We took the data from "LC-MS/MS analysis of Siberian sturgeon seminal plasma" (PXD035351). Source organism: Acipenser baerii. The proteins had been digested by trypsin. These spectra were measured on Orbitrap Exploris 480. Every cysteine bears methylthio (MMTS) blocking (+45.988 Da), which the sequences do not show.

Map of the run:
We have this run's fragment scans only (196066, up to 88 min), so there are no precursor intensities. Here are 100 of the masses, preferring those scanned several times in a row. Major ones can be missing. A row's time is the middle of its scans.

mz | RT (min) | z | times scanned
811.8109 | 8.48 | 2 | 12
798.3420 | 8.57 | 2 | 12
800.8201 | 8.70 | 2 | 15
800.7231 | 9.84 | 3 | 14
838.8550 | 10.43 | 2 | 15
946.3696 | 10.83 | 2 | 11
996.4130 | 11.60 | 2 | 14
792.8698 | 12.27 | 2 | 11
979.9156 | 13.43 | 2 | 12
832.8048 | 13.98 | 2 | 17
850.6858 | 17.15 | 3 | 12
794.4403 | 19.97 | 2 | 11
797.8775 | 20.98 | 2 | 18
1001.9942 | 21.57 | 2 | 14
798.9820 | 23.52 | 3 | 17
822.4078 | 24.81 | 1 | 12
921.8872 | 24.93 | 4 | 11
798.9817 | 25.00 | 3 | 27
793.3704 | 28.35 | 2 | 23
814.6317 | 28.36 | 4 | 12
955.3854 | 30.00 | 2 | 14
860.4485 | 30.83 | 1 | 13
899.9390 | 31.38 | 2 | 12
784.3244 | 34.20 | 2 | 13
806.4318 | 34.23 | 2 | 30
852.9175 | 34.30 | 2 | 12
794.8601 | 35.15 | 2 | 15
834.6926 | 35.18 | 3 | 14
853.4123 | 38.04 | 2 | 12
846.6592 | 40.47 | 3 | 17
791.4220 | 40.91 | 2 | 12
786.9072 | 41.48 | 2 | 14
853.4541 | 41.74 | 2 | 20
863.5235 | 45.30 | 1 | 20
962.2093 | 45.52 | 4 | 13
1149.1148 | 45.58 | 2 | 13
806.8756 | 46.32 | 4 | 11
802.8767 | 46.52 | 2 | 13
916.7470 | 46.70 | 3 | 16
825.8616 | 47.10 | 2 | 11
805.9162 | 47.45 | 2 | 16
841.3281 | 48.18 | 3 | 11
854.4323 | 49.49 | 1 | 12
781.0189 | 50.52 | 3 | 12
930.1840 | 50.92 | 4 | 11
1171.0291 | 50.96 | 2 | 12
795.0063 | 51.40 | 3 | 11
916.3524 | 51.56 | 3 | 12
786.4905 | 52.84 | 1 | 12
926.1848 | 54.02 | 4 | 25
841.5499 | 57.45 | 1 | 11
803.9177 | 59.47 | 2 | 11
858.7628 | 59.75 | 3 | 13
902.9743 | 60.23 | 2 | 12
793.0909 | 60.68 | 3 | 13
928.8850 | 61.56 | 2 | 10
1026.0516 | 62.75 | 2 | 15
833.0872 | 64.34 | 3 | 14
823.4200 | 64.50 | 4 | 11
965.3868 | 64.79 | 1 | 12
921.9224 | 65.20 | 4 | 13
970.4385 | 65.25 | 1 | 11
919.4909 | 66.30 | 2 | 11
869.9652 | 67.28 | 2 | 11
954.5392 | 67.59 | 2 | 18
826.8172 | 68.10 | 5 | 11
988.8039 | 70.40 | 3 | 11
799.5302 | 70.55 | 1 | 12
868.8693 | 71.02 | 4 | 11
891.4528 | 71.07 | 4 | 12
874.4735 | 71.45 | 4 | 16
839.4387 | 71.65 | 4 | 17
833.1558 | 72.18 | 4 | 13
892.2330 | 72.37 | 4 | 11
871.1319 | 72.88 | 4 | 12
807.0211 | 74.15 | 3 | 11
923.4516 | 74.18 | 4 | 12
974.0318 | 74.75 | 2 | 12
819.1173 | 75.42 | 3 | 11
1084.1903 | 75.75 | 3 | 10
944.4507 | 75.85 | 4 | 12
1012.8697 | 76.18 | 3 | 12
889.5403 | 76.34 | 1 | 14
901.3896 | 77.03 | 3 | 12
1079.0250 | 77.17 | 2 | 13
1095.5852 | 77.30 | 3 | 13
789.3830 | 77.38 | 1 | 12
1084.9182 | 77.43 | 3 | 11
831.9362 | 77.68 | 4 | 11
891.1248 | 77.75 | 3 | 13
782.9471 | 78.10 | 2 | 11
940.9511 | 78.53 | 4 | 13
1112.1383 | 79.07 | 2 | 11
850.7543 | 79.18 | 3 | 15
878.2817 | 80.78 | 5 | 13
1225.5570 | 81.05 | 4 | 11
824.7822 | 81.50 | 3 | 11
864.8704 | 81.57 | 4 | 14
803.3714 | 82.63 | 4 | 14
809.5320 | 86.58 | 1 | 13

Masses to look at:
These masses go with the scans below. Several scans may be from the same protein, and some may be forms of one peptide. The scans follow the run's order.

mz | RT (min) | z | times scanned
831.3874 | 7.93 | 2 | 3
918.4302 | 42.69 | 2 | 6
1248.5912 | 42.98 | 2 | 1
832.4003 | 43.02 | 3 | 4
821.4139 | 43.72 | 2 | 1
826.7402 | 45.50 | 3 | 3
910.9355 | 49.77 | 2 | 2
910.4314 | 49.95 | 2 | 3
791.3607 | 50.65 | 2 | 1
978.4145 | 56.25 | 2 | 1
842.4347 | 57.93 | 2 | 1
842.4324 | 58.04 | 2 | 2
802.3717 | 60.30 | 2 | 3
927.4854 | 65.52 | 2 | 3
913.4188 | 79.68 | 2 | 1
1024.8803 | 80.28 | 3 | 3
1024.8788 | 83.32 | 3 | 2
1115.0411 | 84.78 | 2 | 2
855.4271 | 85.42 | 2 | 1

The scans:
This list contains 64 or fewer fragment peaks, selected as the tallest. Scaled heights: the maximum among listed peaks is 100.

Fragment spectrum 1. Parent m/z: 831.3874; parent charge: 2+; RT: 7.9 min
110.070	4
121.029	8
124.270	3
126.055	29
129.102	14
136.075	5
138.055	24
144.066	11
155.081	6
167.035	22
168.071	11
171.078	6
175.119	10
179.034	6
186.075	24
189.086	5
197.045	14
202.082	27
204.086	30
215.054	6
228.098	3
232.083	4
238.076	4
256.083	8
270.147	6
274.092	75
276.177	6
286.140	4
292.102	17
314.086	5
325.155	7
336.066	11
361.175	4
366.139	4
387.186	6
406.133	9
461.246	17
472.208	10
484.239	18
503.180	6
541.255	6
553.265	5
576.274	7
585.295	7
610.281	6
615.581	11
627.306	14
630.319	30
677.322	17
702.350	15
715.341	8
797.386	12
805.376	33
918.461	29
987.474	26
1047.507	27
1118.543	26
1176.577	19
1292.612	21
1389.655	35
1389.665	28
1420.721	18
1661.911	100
What it could be:
1) SNAPSSAEIQTDGQTR, high
Annotated peaks: {"y1": 175.12, "y4": 461.25, "y5": 576.27, "y6": 677.32, "y7": 805.38, "y8": 918.46, "y9": 1047.51, "y10": 1118.54, "y12": 1292.61, "y13": 1389.67, "b2": 202.08}

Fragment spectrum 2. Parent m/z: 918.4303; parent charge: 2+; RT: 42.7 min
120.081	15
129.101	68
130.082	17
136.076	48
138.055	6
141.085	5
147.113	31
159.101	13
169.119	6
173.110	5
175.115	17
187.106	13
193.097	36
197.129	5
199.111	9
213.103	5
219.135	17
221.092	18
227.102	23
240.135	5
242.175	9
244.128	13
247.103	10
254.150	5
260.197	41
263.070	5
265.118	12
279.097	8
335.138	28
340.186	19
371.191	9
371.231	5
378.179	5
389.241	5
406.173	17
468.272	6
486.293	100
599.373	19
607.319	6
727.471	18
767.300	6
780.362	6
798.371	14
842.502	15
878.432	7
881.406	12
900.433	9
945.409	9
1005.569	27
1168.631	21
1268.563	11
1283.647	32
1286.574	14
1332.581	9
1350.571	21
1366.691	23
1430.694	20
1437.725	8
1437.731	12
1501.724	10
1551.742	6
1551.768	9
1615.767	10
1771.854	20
What it could be:
1) GYNAM(+15.99)DYYDKLPELK, high
Annotated peaks: {"y1": 147.11, "y2": 260.20, "y3": 389.24, "y4": 486.29, "y5": 599.37, "y6": 727.47, "y7": 842.50, "y8": 1005.57, "y9": 1168.63, "y10": 1283.65, "y11": 1430.69, "y12": 1501.72, "y13": 1615.77, "b2": 221.09, "b3": 335.14, "b4": 406.17, "b11": 1350.57, "y1-H2O": 129.10, "y3-H2O": 371.23, "y11-CH4SO": 1366.69, "y12-CH4SO": 1437.73, "y13-CH4SO": 1551.77, "y14-NH3²⁺": 881.41, "b7-CH4SO": 767.30, "b11-CH4SO": 1286.57, "a2": 193.10, "a4": 378.18, "internal PE": 227.10, "internal DK": 244.13, "internal M(+15.99)D": 263.07, "internal DY": 279.10, "internal LPE": 340.19, "imm(Y)": 136.08}

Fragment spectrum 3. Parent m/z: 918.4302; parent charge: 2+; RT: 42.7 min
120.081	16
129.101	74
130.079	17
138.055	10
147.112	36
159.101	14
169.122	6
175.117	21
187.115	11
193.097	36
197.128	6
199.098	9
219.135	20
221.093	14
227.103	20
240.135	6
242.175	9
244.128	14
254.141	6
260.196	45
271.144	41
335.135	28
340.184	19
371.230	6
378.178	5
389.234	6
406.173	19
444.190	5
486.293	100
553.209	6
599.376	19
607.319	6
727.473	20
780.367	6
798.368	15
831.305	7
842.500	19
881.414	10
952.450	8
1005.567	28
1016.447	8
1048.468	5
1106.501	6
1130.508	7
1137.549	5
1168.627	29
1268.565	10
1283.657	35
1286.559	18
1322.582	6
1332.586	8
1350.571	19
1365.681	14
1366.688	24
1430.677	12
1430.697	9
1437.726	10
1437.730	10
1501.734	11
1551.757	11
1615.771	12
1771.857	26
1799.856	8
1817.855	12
The same precursor as scan 2 and at about the same time. Shared peaks include that scan's y6, y7, y8, y9, y10, y11, y12 and y13.
What it could be:
1) GYNAM(+15.99)DYYDKLPELK, high
Annotated peaks: {"y1": 147.11, "y2": 260.20, "y4": 486.29, "y5": 599.38, "y6": 727.47, "y7": 842.50, "y8": 1005.57, "y9": 1168.63, "y10": 1283.66, "y11": 1430.70, "y12": 1501.73, "y13": 1615.77, "b2": 221.09, "b3": 335.14, "b4": 406.17, "b5": 553.21, "b7": 831.31, "b11": 1350.57, "y3-H2O": 371.23, "y11-CH4SO": 1366.69, "y12-CH4SO": 1437.73, "y14-NH3²⁺": 881.41, "a2": 193.10, "a4": 378.18, "a11": 1322.58, "internal PE": 227.10, "internal DK": 244.13}

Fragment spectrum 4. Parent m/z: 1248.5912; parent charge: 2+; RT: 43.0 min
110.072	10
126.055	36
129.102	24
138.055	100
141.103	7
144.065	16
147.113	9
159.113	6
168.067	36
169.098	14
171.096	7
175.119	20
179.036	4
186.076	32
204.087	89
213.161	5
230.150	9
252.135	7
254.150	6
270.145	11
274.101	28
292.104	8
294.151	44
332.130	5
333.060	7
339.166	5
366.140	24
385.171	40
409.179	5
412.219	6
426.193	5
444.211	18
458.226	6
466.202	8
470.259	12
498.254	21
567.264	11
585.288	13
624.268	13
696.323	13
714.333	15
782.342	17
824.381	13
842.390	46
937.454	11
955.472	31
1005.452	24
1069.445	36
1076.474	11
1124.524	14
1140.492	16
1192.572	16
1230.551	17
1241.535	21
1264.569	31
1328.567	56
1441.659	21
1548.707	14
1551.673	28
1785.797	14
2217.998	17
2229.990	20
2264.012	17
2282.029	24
What it could be:
1) VIPATDLSEQISTAGTEASGTGN(+0.98)M(+15.99)K selected as M+1, fairly high
Annotated peaks: {"y1": 147.11, "y2": 294.15, "y3": 409.18, "y4": 466.20, "y6": 624.27, "y8": 782.34, "y11": 1069.45, "y12": 1140.49, "y13": 1241.54, "y14": 1328.57, "y15": 1441.66, "y18": 1785.80, "b2": 213.16, "y1-H2O": 129.10, "y2-CH4SO": 230.15, "y11-CH4SO": 1005.45, "y14-CH4SO": 1264.57, "internal PAT-H2O": 252.14, "internal PAT": 270.15, "internal LSEQ": 458.23, "internal PATDLS": 585.29}

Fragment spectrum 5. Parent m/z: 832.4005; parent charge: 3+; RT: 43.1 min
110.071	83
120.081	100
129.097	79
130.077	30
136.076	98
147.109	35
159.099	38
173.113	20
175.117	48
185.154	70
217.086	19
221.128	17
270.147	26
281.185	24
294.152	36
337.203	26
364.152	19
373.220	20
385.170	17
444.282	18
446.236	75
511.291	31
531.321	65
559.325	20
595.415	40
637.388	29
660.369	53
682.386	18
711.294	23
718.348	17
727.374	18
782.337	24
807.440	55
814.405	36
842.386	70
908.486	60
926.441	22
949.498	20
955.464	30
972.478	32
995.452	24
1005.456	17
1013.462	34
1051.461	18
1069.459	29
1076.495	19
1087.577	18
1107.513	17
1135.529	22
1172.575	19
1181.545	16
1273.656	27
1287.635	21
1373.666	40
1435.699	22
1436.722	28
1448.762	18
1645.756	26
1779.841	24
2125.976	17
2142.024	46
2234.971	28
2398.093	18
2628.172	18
What it could be:
1) VIPATDLSEQISTAGTEASGTGN(+0.98)M(+15.99)K, low
Annotated peaks: {"y2": 294.15, "y7": 711.29, "y8": 782.34, "y11": 1069.46, "b9-H2O": 908.49}

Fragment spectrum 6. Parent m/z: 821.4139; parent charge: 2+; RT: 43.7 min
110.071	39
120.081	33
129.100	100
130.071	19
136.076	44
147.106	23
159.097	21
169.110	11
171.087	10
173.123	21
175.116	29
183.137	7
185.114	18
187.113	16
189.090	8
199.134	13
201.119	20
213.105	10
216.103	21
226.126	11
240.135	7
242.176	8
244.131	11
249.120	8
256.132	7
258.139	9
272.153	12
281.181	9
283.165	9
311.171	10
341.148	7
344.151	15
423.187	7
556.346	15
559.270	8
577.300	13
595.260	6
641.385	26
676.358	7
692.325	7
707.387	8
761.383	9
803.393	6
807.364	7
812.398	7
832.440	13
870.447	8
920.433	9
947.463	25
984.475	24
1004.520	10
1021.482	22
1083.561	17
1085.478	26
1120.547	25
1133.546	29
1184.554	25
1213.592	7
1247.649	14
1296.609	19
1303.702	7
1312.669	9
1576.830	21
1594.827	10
What it could be:
1) TSVGDVVNNDPVVGNR, medium
Annotated peaks: {"y1": 175.12, "y6": 641.39, "y8": 870.45, "y9": 984.48, "y10": 1083.56, "b2": 189.09, "b6": 559.27, "precursor-H2O²⁺": 812.40}

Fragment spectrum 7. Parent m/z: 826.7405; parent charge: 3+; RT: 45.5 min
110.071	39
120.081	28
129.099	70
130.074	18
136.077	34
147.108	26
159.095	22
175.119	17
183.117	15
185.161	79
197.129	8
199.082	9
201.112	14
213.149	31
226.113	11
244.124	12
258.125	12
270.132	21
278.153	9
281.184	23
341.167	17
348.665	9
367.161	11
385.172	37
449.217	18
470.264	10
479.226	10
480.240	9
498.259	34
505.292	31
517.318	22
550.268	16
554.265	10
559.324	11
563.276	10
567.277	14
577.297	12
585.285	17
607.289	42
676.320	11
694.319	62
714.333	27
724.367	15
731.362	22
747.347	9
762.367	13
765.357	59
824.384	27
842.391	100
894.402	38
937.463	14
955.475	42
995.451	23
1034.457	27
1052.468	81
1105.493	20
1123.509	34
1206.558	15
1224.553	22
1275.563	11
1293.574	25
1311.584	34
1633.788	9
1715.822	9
What it could be:
1) VIPATDLSEQISTAGTEASGTGNMK, high
Annotated peaks: {"y2": 278.15, "y4": 449.22, "y5": 550.27, "y6": 607.29, "y7": 694.32, "y8": 765.36, "y9": 894.40, "y10": 995.45, "y11": 1052.47, "y12": 1123.51, "y13": 1224.55, "y14": 1311.58, "y7-H2O": 676.32, "y8-H2O": 747.35, "y11-H2O": 1034.46, "y12-H2O": 1105.49, "y13-H2O": 1206.56, "y14-H2O": 1293.57, "internal PATD": 385.17, "internal PATDL": 498.26, "internal PATDLS": 585.29}

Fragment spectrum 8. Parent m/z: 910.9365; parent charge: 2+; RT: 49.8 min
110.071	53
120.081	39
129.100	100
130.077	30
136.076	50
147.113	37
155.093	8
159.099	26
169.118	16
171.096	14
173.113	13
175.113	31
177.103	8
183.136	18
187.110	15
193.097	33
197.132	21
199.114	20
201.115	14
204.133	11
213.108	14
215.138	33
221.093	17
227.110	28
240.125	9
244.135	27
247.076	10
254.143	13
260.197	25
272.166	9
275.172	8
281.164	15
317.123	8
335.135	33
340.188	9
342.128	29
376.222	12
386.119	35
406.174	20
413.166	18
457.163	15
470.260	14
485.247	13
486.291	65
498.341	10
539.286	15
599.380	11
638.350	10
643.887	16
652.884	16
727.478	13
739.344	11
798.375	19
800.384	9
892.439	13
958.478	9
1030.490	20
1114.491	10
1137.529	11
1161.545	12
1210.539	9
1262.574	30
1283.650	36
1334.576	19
What it could be:
1) GYNAMDYYDKLPELK selected as M+1, high
Annotated peaks: {"y1": 147.11, "y2": 260.20, "y4": 486.29, "y5": 599.38, "y6": 727.48, "y10": 1283.65, "y13²⁺": 800.38, "b2": 221.09, "b3": 335.14, "b4": 406.17, "b11": 1334.58, "b3-H2O": 317.12, "a2": 193.10, "internal LPE": 340.19, "imm(Y)": 136.08}

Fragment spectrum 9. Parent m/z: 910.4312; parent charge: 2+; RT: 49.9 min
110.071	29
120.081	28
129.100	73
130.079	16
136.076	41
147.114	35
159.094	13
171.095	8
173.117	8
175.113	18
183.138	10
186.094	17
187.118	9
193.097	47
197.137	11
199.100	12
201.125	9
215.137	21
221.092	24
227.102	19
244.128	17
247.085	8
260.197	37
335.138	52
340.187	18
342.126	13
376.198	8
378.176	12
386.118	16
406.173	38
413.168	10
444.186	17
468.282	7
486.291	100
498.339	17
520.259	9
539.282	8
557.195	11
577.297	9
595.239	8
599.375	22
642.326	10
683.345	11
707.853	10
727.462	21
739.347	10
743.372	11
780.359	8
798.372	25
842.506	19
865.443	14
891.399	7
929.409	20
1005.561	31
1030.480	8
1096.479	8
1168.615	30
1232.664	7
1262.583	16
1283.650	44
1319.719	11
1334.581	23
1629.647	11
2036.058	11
Compared with scan 3, this peptide measures about 16.00 Da lighter. The peaks in common include scan 3's y2, y4, y5, y6, y7, y8, y9 and y10. Moved by the same mass: that scan's b11 to 1334.58.
What it could be:
1) GYNAMDYYDKLPELK, high
Annotated peaks: {"y1": 147.11, "y2": 260.20, "y4": 486.29, "y5": 599.38, "y6": 727.46, "y7": 842.51, "y8": 1005.56, "y9": 1168.62, "y10": 1283.65, "y10²⁺": 642.33, "y11²⁺": 707.85, "y12²⁺": 743.37, "b2": 221.09, "b3": 335.14, "b4": 406.17, "b11": 1334.58, "y4-H2O": 468.28, "a2": 193.10, "a4": 378.18, "internal PE": 227.10, "internal DK": 244.13, "internal LPE": 340.19, "imm(Y)": 136.08}

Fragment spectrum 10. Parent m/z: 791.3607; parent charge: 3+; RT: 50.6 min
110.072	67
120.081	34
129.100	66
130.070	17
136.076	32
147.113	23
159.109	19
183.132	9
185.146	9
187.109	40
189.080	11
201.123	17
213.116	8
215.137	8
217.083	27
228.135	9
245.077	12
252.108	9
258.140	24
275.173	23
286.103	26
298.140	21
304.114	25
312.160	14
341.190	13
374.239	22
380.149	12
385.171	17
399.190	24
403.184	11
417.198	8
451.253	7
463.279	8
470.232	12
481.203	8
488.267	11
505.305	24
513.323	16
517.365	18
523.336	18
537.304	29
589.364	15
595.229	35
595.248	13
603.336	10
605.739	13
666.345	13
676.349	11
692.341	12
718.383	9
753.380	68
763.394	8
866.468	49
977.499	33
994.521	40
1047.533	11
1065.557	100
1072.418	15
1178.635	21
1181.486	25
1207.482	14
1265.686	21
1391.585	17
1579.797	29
What it could be:
1) KDGSDYHSIGAMEVICDRTTK, low
Annotated peaks: {"y1": 147.11, "y4": 505.31, "y6²⁺": 385.17, "b5²⁺": 252.11, "b13": 1391.59, "imm(H)": 110.07, "imm(Y)": 136.08}
Probably co-isolated: VSESLAQLSEYVQK/2 at m/z 790.90, with b2 187.11, y2 275.17, y3 374.24, b4 403.18, y4 537.30, y5 666.35, y6 753.38, y8 994.52, y9 1065.56, y10 1178.64

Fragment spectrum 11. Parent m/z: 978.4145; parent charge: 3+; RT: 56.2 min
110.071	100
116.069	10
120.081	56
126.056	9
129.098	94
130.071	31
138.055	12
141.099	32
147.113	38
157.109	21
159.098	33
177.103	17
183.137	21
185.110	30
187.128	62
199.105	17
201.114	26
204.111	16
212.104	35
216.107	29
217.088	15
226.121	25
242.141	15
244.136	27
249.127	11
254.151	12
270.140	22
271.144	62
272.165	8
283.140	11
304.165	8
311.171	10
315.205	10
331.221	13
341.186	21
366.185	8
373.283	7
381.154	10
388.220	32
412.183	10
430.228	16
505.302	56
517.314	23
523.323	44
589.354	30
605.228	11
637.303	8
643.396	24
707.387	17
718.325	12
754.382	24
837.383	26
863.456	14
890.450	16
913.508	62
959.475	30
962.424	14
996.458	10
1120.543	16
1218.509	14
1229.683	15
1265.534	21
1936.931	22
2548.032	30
What it could be: unidentified

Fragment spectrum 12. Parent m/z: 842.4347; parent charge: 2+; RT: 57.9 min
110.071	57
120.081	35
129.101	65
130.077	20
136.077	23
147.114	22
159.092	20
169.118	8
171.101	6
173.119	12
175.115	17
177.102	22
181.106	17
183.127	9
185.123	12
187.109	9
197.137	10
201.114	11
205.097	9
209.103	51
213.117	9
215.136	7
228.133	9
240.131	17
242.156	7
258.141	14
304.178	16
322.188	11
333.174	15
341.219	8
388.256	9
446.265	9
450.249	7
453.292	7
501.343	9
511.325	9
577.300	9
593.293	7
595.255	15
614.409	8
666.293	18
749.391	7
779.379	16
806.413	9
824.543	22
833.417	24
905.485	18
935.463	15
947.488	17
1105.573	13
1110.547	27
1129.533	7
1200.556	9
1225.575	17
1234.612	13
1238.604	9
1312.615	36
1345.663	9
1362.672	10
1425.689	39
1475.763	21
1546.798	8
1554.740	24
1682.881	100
What it could be:
1) HALQEGLGVIACIGEK, high
Annotated peaks: {"y1": 147.11, "y3": 333.17, "y4": 446.27, "y5": 595.26, "y6": 666.29, "y7": 779.38, "y9": 935.46, "y11": 1105.57, "y12": 1234.61, "y13": 1362.67, "y14": 1475.76, "y15": 1546.80, "b2": 209.10, "b3": 322.19, "b4": 450.25, "b7": 749.39, "b8": 806.41, "b9": 905.49, "b12": 1238.60, "y1-H2O": 129.10, "y2-H2O": 258.14, "y13-NH3": 1345.66, "b3-H2O": 304.18, "a2": 181.11, "precursor-H2O²⁺": 833.42, "internal GLG": 228.13, "internal GVIA": 341.22, "imm(H)": 110.07}

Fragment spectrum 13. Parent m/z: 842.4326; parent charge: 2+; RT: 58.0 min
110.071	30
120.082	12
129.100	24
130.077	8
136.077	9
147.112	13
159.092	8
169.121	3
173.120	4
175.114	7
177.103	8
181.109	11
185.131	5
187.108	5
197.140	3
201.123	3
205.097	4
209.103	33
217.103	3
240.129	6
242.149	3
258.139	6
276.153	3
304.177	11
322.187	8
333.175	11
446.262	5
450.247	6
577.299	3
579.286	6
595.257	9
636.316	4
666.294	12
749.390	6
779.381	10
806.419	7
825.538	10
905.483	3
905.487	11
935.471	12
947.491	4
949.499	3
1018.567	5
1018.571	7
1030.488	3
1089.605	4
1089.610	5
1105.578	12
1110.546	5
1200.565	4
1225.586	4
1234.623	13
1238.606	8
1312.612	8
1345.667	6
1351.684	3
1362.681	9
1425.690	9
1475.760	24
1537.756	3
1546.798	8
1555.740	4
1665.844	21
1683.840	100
Same precursor as scan 12 and at about the same time. Recurring here: that scan's y6, y7, y9, y11, y12, y13, y14 and y15.
What it could be:
1) HALQEGLGVIACIGEK, high
Annotated peaks: {"y1": 147.11, "y2": 276.15, "y3": 333.18, "y4": 446.26, "y5": 595.26, "y6": 666.29, "y7": 779.38, "y9": 935.47, "y11": 1105.58, "y12": 1234.62, "y13": 1362.68, "y14": 1475.76, "y15": 1546.80, "b2": 209.10, "b3": 322.19, "b4": 450.25, "b5": 579.29, "b6": 636.32, "b7": 749.39, "b8": 806.42, "b9": 905.48, "b10": 1018.57, "b11": 1089.61, "b12": 1238.61, "b13": 1351.68, "b15": 1537.76, "y13-NH3": 1345.67, "b3-H2O": 304.18, "a2": 181.11, "internal LQ": 242.15, "imm(H)": 110.07}

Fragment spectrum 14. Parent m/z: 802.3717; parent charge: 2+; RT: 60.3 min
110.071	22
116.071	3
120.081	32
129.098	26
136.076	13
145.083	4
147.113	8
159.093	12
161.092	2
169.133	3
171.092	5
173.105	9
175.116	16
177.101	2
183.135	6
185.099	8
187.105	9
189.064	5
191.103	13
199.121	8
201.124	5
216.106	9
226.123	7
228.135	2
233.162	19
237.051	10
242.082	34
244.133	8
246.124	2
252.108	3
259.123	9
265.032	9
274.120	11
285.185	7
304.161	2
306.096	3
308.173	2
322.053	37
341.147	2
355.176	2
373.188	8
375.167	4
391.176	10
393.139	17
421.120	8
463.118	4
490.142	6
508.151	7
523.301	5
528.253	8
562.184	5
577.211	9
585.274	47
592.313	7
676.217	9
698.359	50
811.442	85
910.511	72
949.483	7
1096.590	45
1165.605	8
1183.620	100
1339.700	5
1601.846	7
What it could be:
1) DCGVSWVILGHSER, high
Annotated peaks: {"y1": 175.12, "y2": 304.16, "y4": 528.25, "y5": 585.27, "y6": 698.36, "y7": 811.44, "y8": 910.51, "y9": 1096.59, "y10": 1183.62, "y10²⁺": 592.31, "y12": 1339.70, "b2": 265.03, "b3": 322.05, "b4": 421.12, "b5": 508.15, "y3-H2O": 373.19, "y10-H2O": 1165.61, "b5-H2O": 490.14, "b6-H2O": 676.22, "internal SW-CO": 246.12, "internal SW": 274.12, "internal CGV": 306.10, "internal LGH": 308.17, "imm(H)": 110.07, "imm(W)": 159.09}

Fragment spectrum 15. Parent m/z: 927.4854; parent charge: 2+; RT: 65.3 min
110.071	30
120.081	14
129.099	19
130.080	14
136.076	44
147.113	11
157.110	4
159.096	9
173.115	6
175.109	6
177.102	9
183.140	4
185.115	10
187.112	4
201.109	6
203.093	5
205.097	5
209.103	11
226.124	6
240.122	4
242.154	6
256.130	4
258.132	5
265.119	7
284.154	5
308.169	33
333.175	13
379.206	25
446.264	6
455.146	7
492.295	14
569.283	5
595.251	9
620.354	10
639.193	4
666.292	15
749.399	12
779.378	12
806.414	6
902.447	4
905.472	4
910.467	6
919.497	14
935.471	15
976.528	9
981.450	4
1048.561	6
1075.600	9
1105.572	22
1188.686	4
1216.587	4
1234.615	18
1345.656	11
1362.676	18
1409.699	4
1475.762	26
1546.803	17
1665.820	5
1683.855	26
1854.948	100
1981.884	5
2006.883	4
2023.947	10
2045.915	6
Compared with scan 12, this peptide measures about 170.10 Da heavier. Recurring here: scan 12's y6, y7, y9, y11, y12, y13, y14 and y15. Shifted by that mass: that scan's b2 to 379.21 (b4 here), b3 to 492.30 (b5 here), b4 to 620.35 (b6 here), b7 to 919.50 (b9 here), b8 to 976.53 (b10 here).
What it could be:
1) VAHALQEGLGVIACIGEK, high
Annotated peaks: {"y1": 147.11, "y3": 333.18, "y4": 446.26, "y5": 595.25, "y6": 666.29, "y7": 779.38, "y9": 935.47, "y10": 1048.56, "y11": 1105.57, "y12": 1234.62, "y13": 1362.68, "y14": 1475.76, "y15": 1546.80, "y16": 1683.86, "b3": 308.17, "b4": 379.21, "b5": 492.30, "b6": 620.35, "b7": 749.40, "b8": 806.41, "b9": 919.50, "b10": 976.53, "b11": 1075.60, "b12": 1188.69, "y12-H2O": 1216.59, "y13-NH3": 1345.66, "y16-H2O": 1665.82, "internal AH": 209.10, "imm(H)": 110.07}

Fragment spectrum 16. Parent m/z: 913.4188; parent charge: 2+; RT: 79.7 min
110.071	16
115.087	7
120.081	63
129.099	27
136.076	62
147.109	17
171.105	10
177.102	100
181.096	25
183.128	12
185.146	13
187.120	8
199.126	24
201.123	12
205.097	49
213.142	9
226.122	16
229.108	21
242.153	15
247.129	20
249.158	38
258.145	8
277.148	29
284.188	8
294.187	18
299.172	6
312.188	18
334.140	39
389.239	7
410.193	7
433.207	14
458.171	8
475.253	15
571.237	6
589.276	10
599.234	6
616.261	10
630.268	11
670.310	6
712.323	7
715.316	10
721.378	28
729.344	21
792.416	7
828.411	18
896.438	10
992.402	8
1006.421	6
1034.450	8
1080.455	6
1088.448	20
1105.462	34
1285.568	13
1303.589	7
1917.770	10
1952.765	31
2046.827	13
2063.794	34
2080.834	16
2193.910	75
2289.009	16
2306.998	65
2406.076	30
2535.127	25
What it could be:
1) INADTDVVCGAPTIYLD, high
Annotated peaks: {"y2": 247.13, "y3": 410.19, "y6": 721.38, "y7": 792.42, "b3": 299.17, "b6": 630.27, "b7": 729.34, "b8": 828.41, "b11": 1105.46, "b7-NH3": 712.32, "b11-NH3": 1088.45, "b13-H2O": 1285.57, "imm(Y)": 136.08}

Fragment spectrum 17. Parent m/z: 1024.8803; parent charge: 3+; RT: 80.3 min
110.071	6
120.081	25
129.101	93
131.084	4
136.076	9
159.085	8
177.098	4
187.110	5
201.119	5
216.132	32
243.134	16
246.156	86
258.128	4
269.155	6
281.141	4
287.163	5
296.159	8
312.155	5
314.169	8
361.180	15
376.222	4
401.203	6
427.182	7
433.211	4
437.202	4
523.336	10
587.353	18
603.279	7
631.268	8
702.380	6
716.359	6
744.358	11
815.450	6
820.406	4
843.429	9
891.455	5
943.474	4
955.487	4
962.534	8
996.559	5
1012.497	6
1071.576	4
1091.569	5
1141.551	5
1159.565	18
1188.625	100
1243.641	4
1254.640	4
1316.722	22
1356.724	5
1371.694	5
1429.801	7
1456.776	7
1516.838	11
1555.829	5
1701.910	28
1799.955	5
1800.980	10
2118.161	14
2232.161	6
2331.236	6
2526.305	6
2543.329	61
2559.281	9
What it could be:
1) ELASKPDVDGFLVGGASLKPEFIDIIN(+0.98)AR, high
Annotated peaks: {"y2": 246.16, "y3": 361.18, "y5": 587.35, "y6": 702.38, "y7": 815.45, "y8": 962.53, "y9": 1091.57, "y10": 1188.63, "y11": 1316.72, "y12": 1429.80, "y13": 1516.84, "y16": 1701.91, "y17": 1800.98, "y20": 2118.16, "b2": 243.13, "b3": 314.17, "b4": 401.20, "b9": 955.49, "b10": 1012.50, "b11": 1159.57, "b13": 1371.69, "b24²⁺": 1243.64, "b26²⁺": 1356.72, "y24-H2O": 2526.31, "b3-H2O": 296.16, "b11-H2O": 1141.55, "b12-H2O": 1254.64, "internal PDV": 312.16, "internal PDVD": 427.18, "internal DGFL": 433.21, "internal PDVDGF": 631.27, "imm(F)": 120.08}

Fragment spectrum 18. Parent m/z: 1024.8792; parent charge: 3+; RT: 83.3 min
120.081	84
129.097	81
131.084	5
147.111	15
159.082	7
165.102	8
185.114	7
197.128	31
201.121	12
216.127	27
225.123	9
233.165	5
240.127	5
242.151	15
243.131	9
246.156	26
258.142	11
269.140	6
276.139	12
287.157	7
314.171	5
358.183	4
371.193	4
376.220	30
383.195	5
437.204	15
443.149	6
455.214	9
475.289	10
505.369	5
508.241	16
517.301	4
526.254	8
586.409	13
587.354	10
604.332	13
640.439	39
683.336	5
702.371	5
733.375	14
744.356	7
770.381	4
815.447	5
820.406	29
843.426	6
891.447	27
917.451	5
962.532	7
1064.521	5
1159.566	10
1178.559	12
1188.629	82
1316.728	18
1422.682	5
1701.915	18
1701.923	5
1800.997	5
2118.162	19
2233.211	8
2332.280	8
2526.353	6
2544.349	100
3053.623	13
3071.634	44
The same precursor as scan 17, but 3 min later. The peaks in common include scan 17's y6, y7, y8, y10, y11, y16, y17 and y20.
What it could be:
1) ELASKPDVDGFLVGGASLKPEFIDIIN(+0.98)AR, fairly high
Annotated peaks: {"y2": 246.16, "y5": 587.35, "y6": 702.37, "y7": 815.45, "y8": 962.53, "y10": 1188.63, "y11": 1316.73, "y16": 1701.92, "y17": 1801.00, "y20": 2118.16, "y21": 2233.21, "y22": 2332.28, "y24": 2544.35, "b2": 243.13, "b3": 314.17, "b7²⁺": 371.19, "b11": 1159.57, "y24-H2O": 2526.35, "b2-H2O": 225.12, "b4-H2O": 383.20, "b16-NH3²⁺": 770.38, "imm(F)": 120.08}

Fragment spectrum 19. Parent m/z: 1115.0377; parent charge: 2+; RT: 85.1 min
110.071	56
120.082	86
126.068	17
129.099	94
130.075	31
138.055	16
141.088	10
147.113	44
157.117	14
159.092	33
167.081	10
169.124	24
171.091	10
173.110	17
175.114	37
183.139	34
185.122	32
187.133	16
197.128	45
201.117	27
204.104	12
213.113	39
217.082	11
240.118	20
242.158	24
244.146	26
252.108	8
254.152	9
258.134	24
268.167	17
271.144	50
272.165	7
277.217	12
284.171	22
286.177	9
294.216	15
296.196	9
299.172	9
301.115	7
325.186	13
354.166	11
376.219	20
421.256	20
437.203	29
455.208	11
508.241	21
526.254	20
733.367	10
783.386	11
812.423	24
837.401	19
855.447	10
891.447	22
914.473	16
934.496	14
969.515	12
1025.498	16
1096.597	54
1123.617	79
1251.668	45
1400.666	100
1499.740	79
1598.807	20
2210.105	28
What it could be:
1) INADTDVVCGAPTIYLDFVR selected as M+1, fairly high
Annotated peaks: {"y3": 421.26, "y6": 812.42, "y9": 1123.62, "y11": 1251.67, "y12": 1400.67, "y13": 1499.74, "y14": 1598.81, "b3": 299.17, "internal NAD": 301.12, "imm(F)": 120.08}

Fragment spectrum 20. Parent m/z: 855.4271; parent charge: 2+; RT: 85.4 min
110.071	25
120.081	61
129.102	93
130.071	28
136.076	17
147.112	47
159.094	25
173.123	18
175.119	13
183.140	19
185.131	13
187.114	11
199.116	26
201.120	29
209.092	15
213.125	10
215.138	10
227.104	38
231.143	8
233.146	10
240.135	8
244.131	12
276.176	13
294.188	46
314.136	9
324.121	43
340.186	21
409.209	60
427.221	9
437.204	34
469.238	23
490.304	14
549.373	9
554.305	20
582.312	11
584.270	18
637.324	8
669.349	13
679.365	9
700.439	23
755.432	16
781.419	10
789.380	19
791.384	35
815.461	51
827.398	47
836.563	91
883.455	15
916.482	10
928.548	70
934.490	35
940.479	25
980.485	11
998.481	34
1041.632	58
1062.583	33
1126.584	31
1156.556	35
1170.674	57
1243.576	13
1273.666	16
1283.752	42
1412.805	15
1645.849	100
What it could be:
1) (-17.03)-QPDLFKDITDM(+15.99)LFK, high
Annotated peaks: {"y1": 147.11, "y4": 554.31, "y7": 883.46, "y8": 998.48, "y9": 1126.58, "y10": 1273.67, "y10²⁺": 637.32, "b2": 209.09, "b3": 324.12, "b4": 437.20, "b5": 584.27, "b7": 827.40, "b8": 940.48, "b10": 1156.56, "y1-H2O": 129.10, "y4-CH4SO": 490.30, "y8-CH4SO": 934.49, "y8-H2O": 980.49, "y9-CH4SO": 1062.58, "y13-NH3²⁺": 791.38, "a4": 409.21, "imm(F)": 120.08}

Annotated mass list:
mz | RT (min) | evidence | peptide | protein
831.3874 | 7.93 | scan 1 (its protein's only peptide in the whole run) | SNAPSSAEIQTDGQTR | Tectonic-3 (A0A662YKZ2) (rests on one peptide)
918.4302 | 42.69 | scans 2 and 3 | GYNAM(+15.99)DYYDKLPELK | PYGL
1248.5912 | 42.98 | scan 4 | VIPATDLSEQISTAGTEASGTGN(+0.98)M(+15.99)K selected as M+1 | PYGL
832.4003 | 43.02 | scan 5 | VIPATDLSEQISTAGTEASGTGN(+0.98)M(+15.99)K (only a guess) | PYGL, if the peptide is right
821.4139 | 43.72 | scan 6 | TSVGDVVNNDPVVGNR (uncertain) | PYGL, if the peptide is right
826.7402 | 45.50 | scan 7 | VIPATDLSEQISTAGTEASGTGNMK | PYGL
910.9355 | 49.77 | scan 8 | GYNAMDYYDKLPELK selected as M+1 | PYGL
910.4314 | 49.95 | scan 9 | GYNAMDYYDKLPELK | PYGL
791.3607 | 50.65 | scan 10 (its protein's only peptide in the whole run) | KDGSDYHSIGAMEVICDRTTK (only a guess) | Sulfotransferase (A0A444UMQ5), if the peptide is right (rests on one peptide)
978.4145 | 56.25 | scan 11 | not assigned | -
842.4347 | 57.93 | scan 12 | HALQEGLGVIACIGEK | tpi1
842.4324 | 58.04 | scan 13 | HALQEGLGVIACIGEK | tpi1
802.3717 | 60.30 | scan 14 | DCGVSWVILGHSER | tpi1
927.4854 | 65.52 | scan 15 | VAHALQEGLGVIACIGEK | tpi1
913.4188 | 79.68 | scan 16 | INADTDVVCGAPTIYLD | tpi1
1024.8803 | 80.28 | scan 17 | ELASKPDVDGFLVGGASLKPEFIDIIN(+0.98)AR | tpi1
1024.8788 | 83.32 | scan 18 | ELASKPDVDGFLVGGASLKPEFIDIIN(+0.98)AR | tpi1
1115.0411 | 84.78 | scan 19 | INADTDVVCGAPTIYLDFVR selected as M+1 | tpi1
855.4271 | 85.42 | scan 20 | (-17.03)-QPDLFKDITDM(+15.99)LFK | PYGL

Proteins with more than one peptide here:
- Scans 2, 3, 4, 7, 8, 9 and 20: 3 peptides of Alpha-1,4 glucan phosphorylase (PYGL, A0AAD8CXU4, Acipenser oxyrinchus). These scans cover residues 652-676, 721-735 and 750-763 of its 856 residues. Scans 5 and 6 may belong here too.
- Scans 12, 13, 14, 15, 16, 17, 18 and 19: 6 peptides of Triosephosphate isomerase (tpi1, A0AAD8D699, Acipenser oxyrinchus). These scans cover residues 34-53, 86-99, 114-131 and 220-248 of its 249 residues.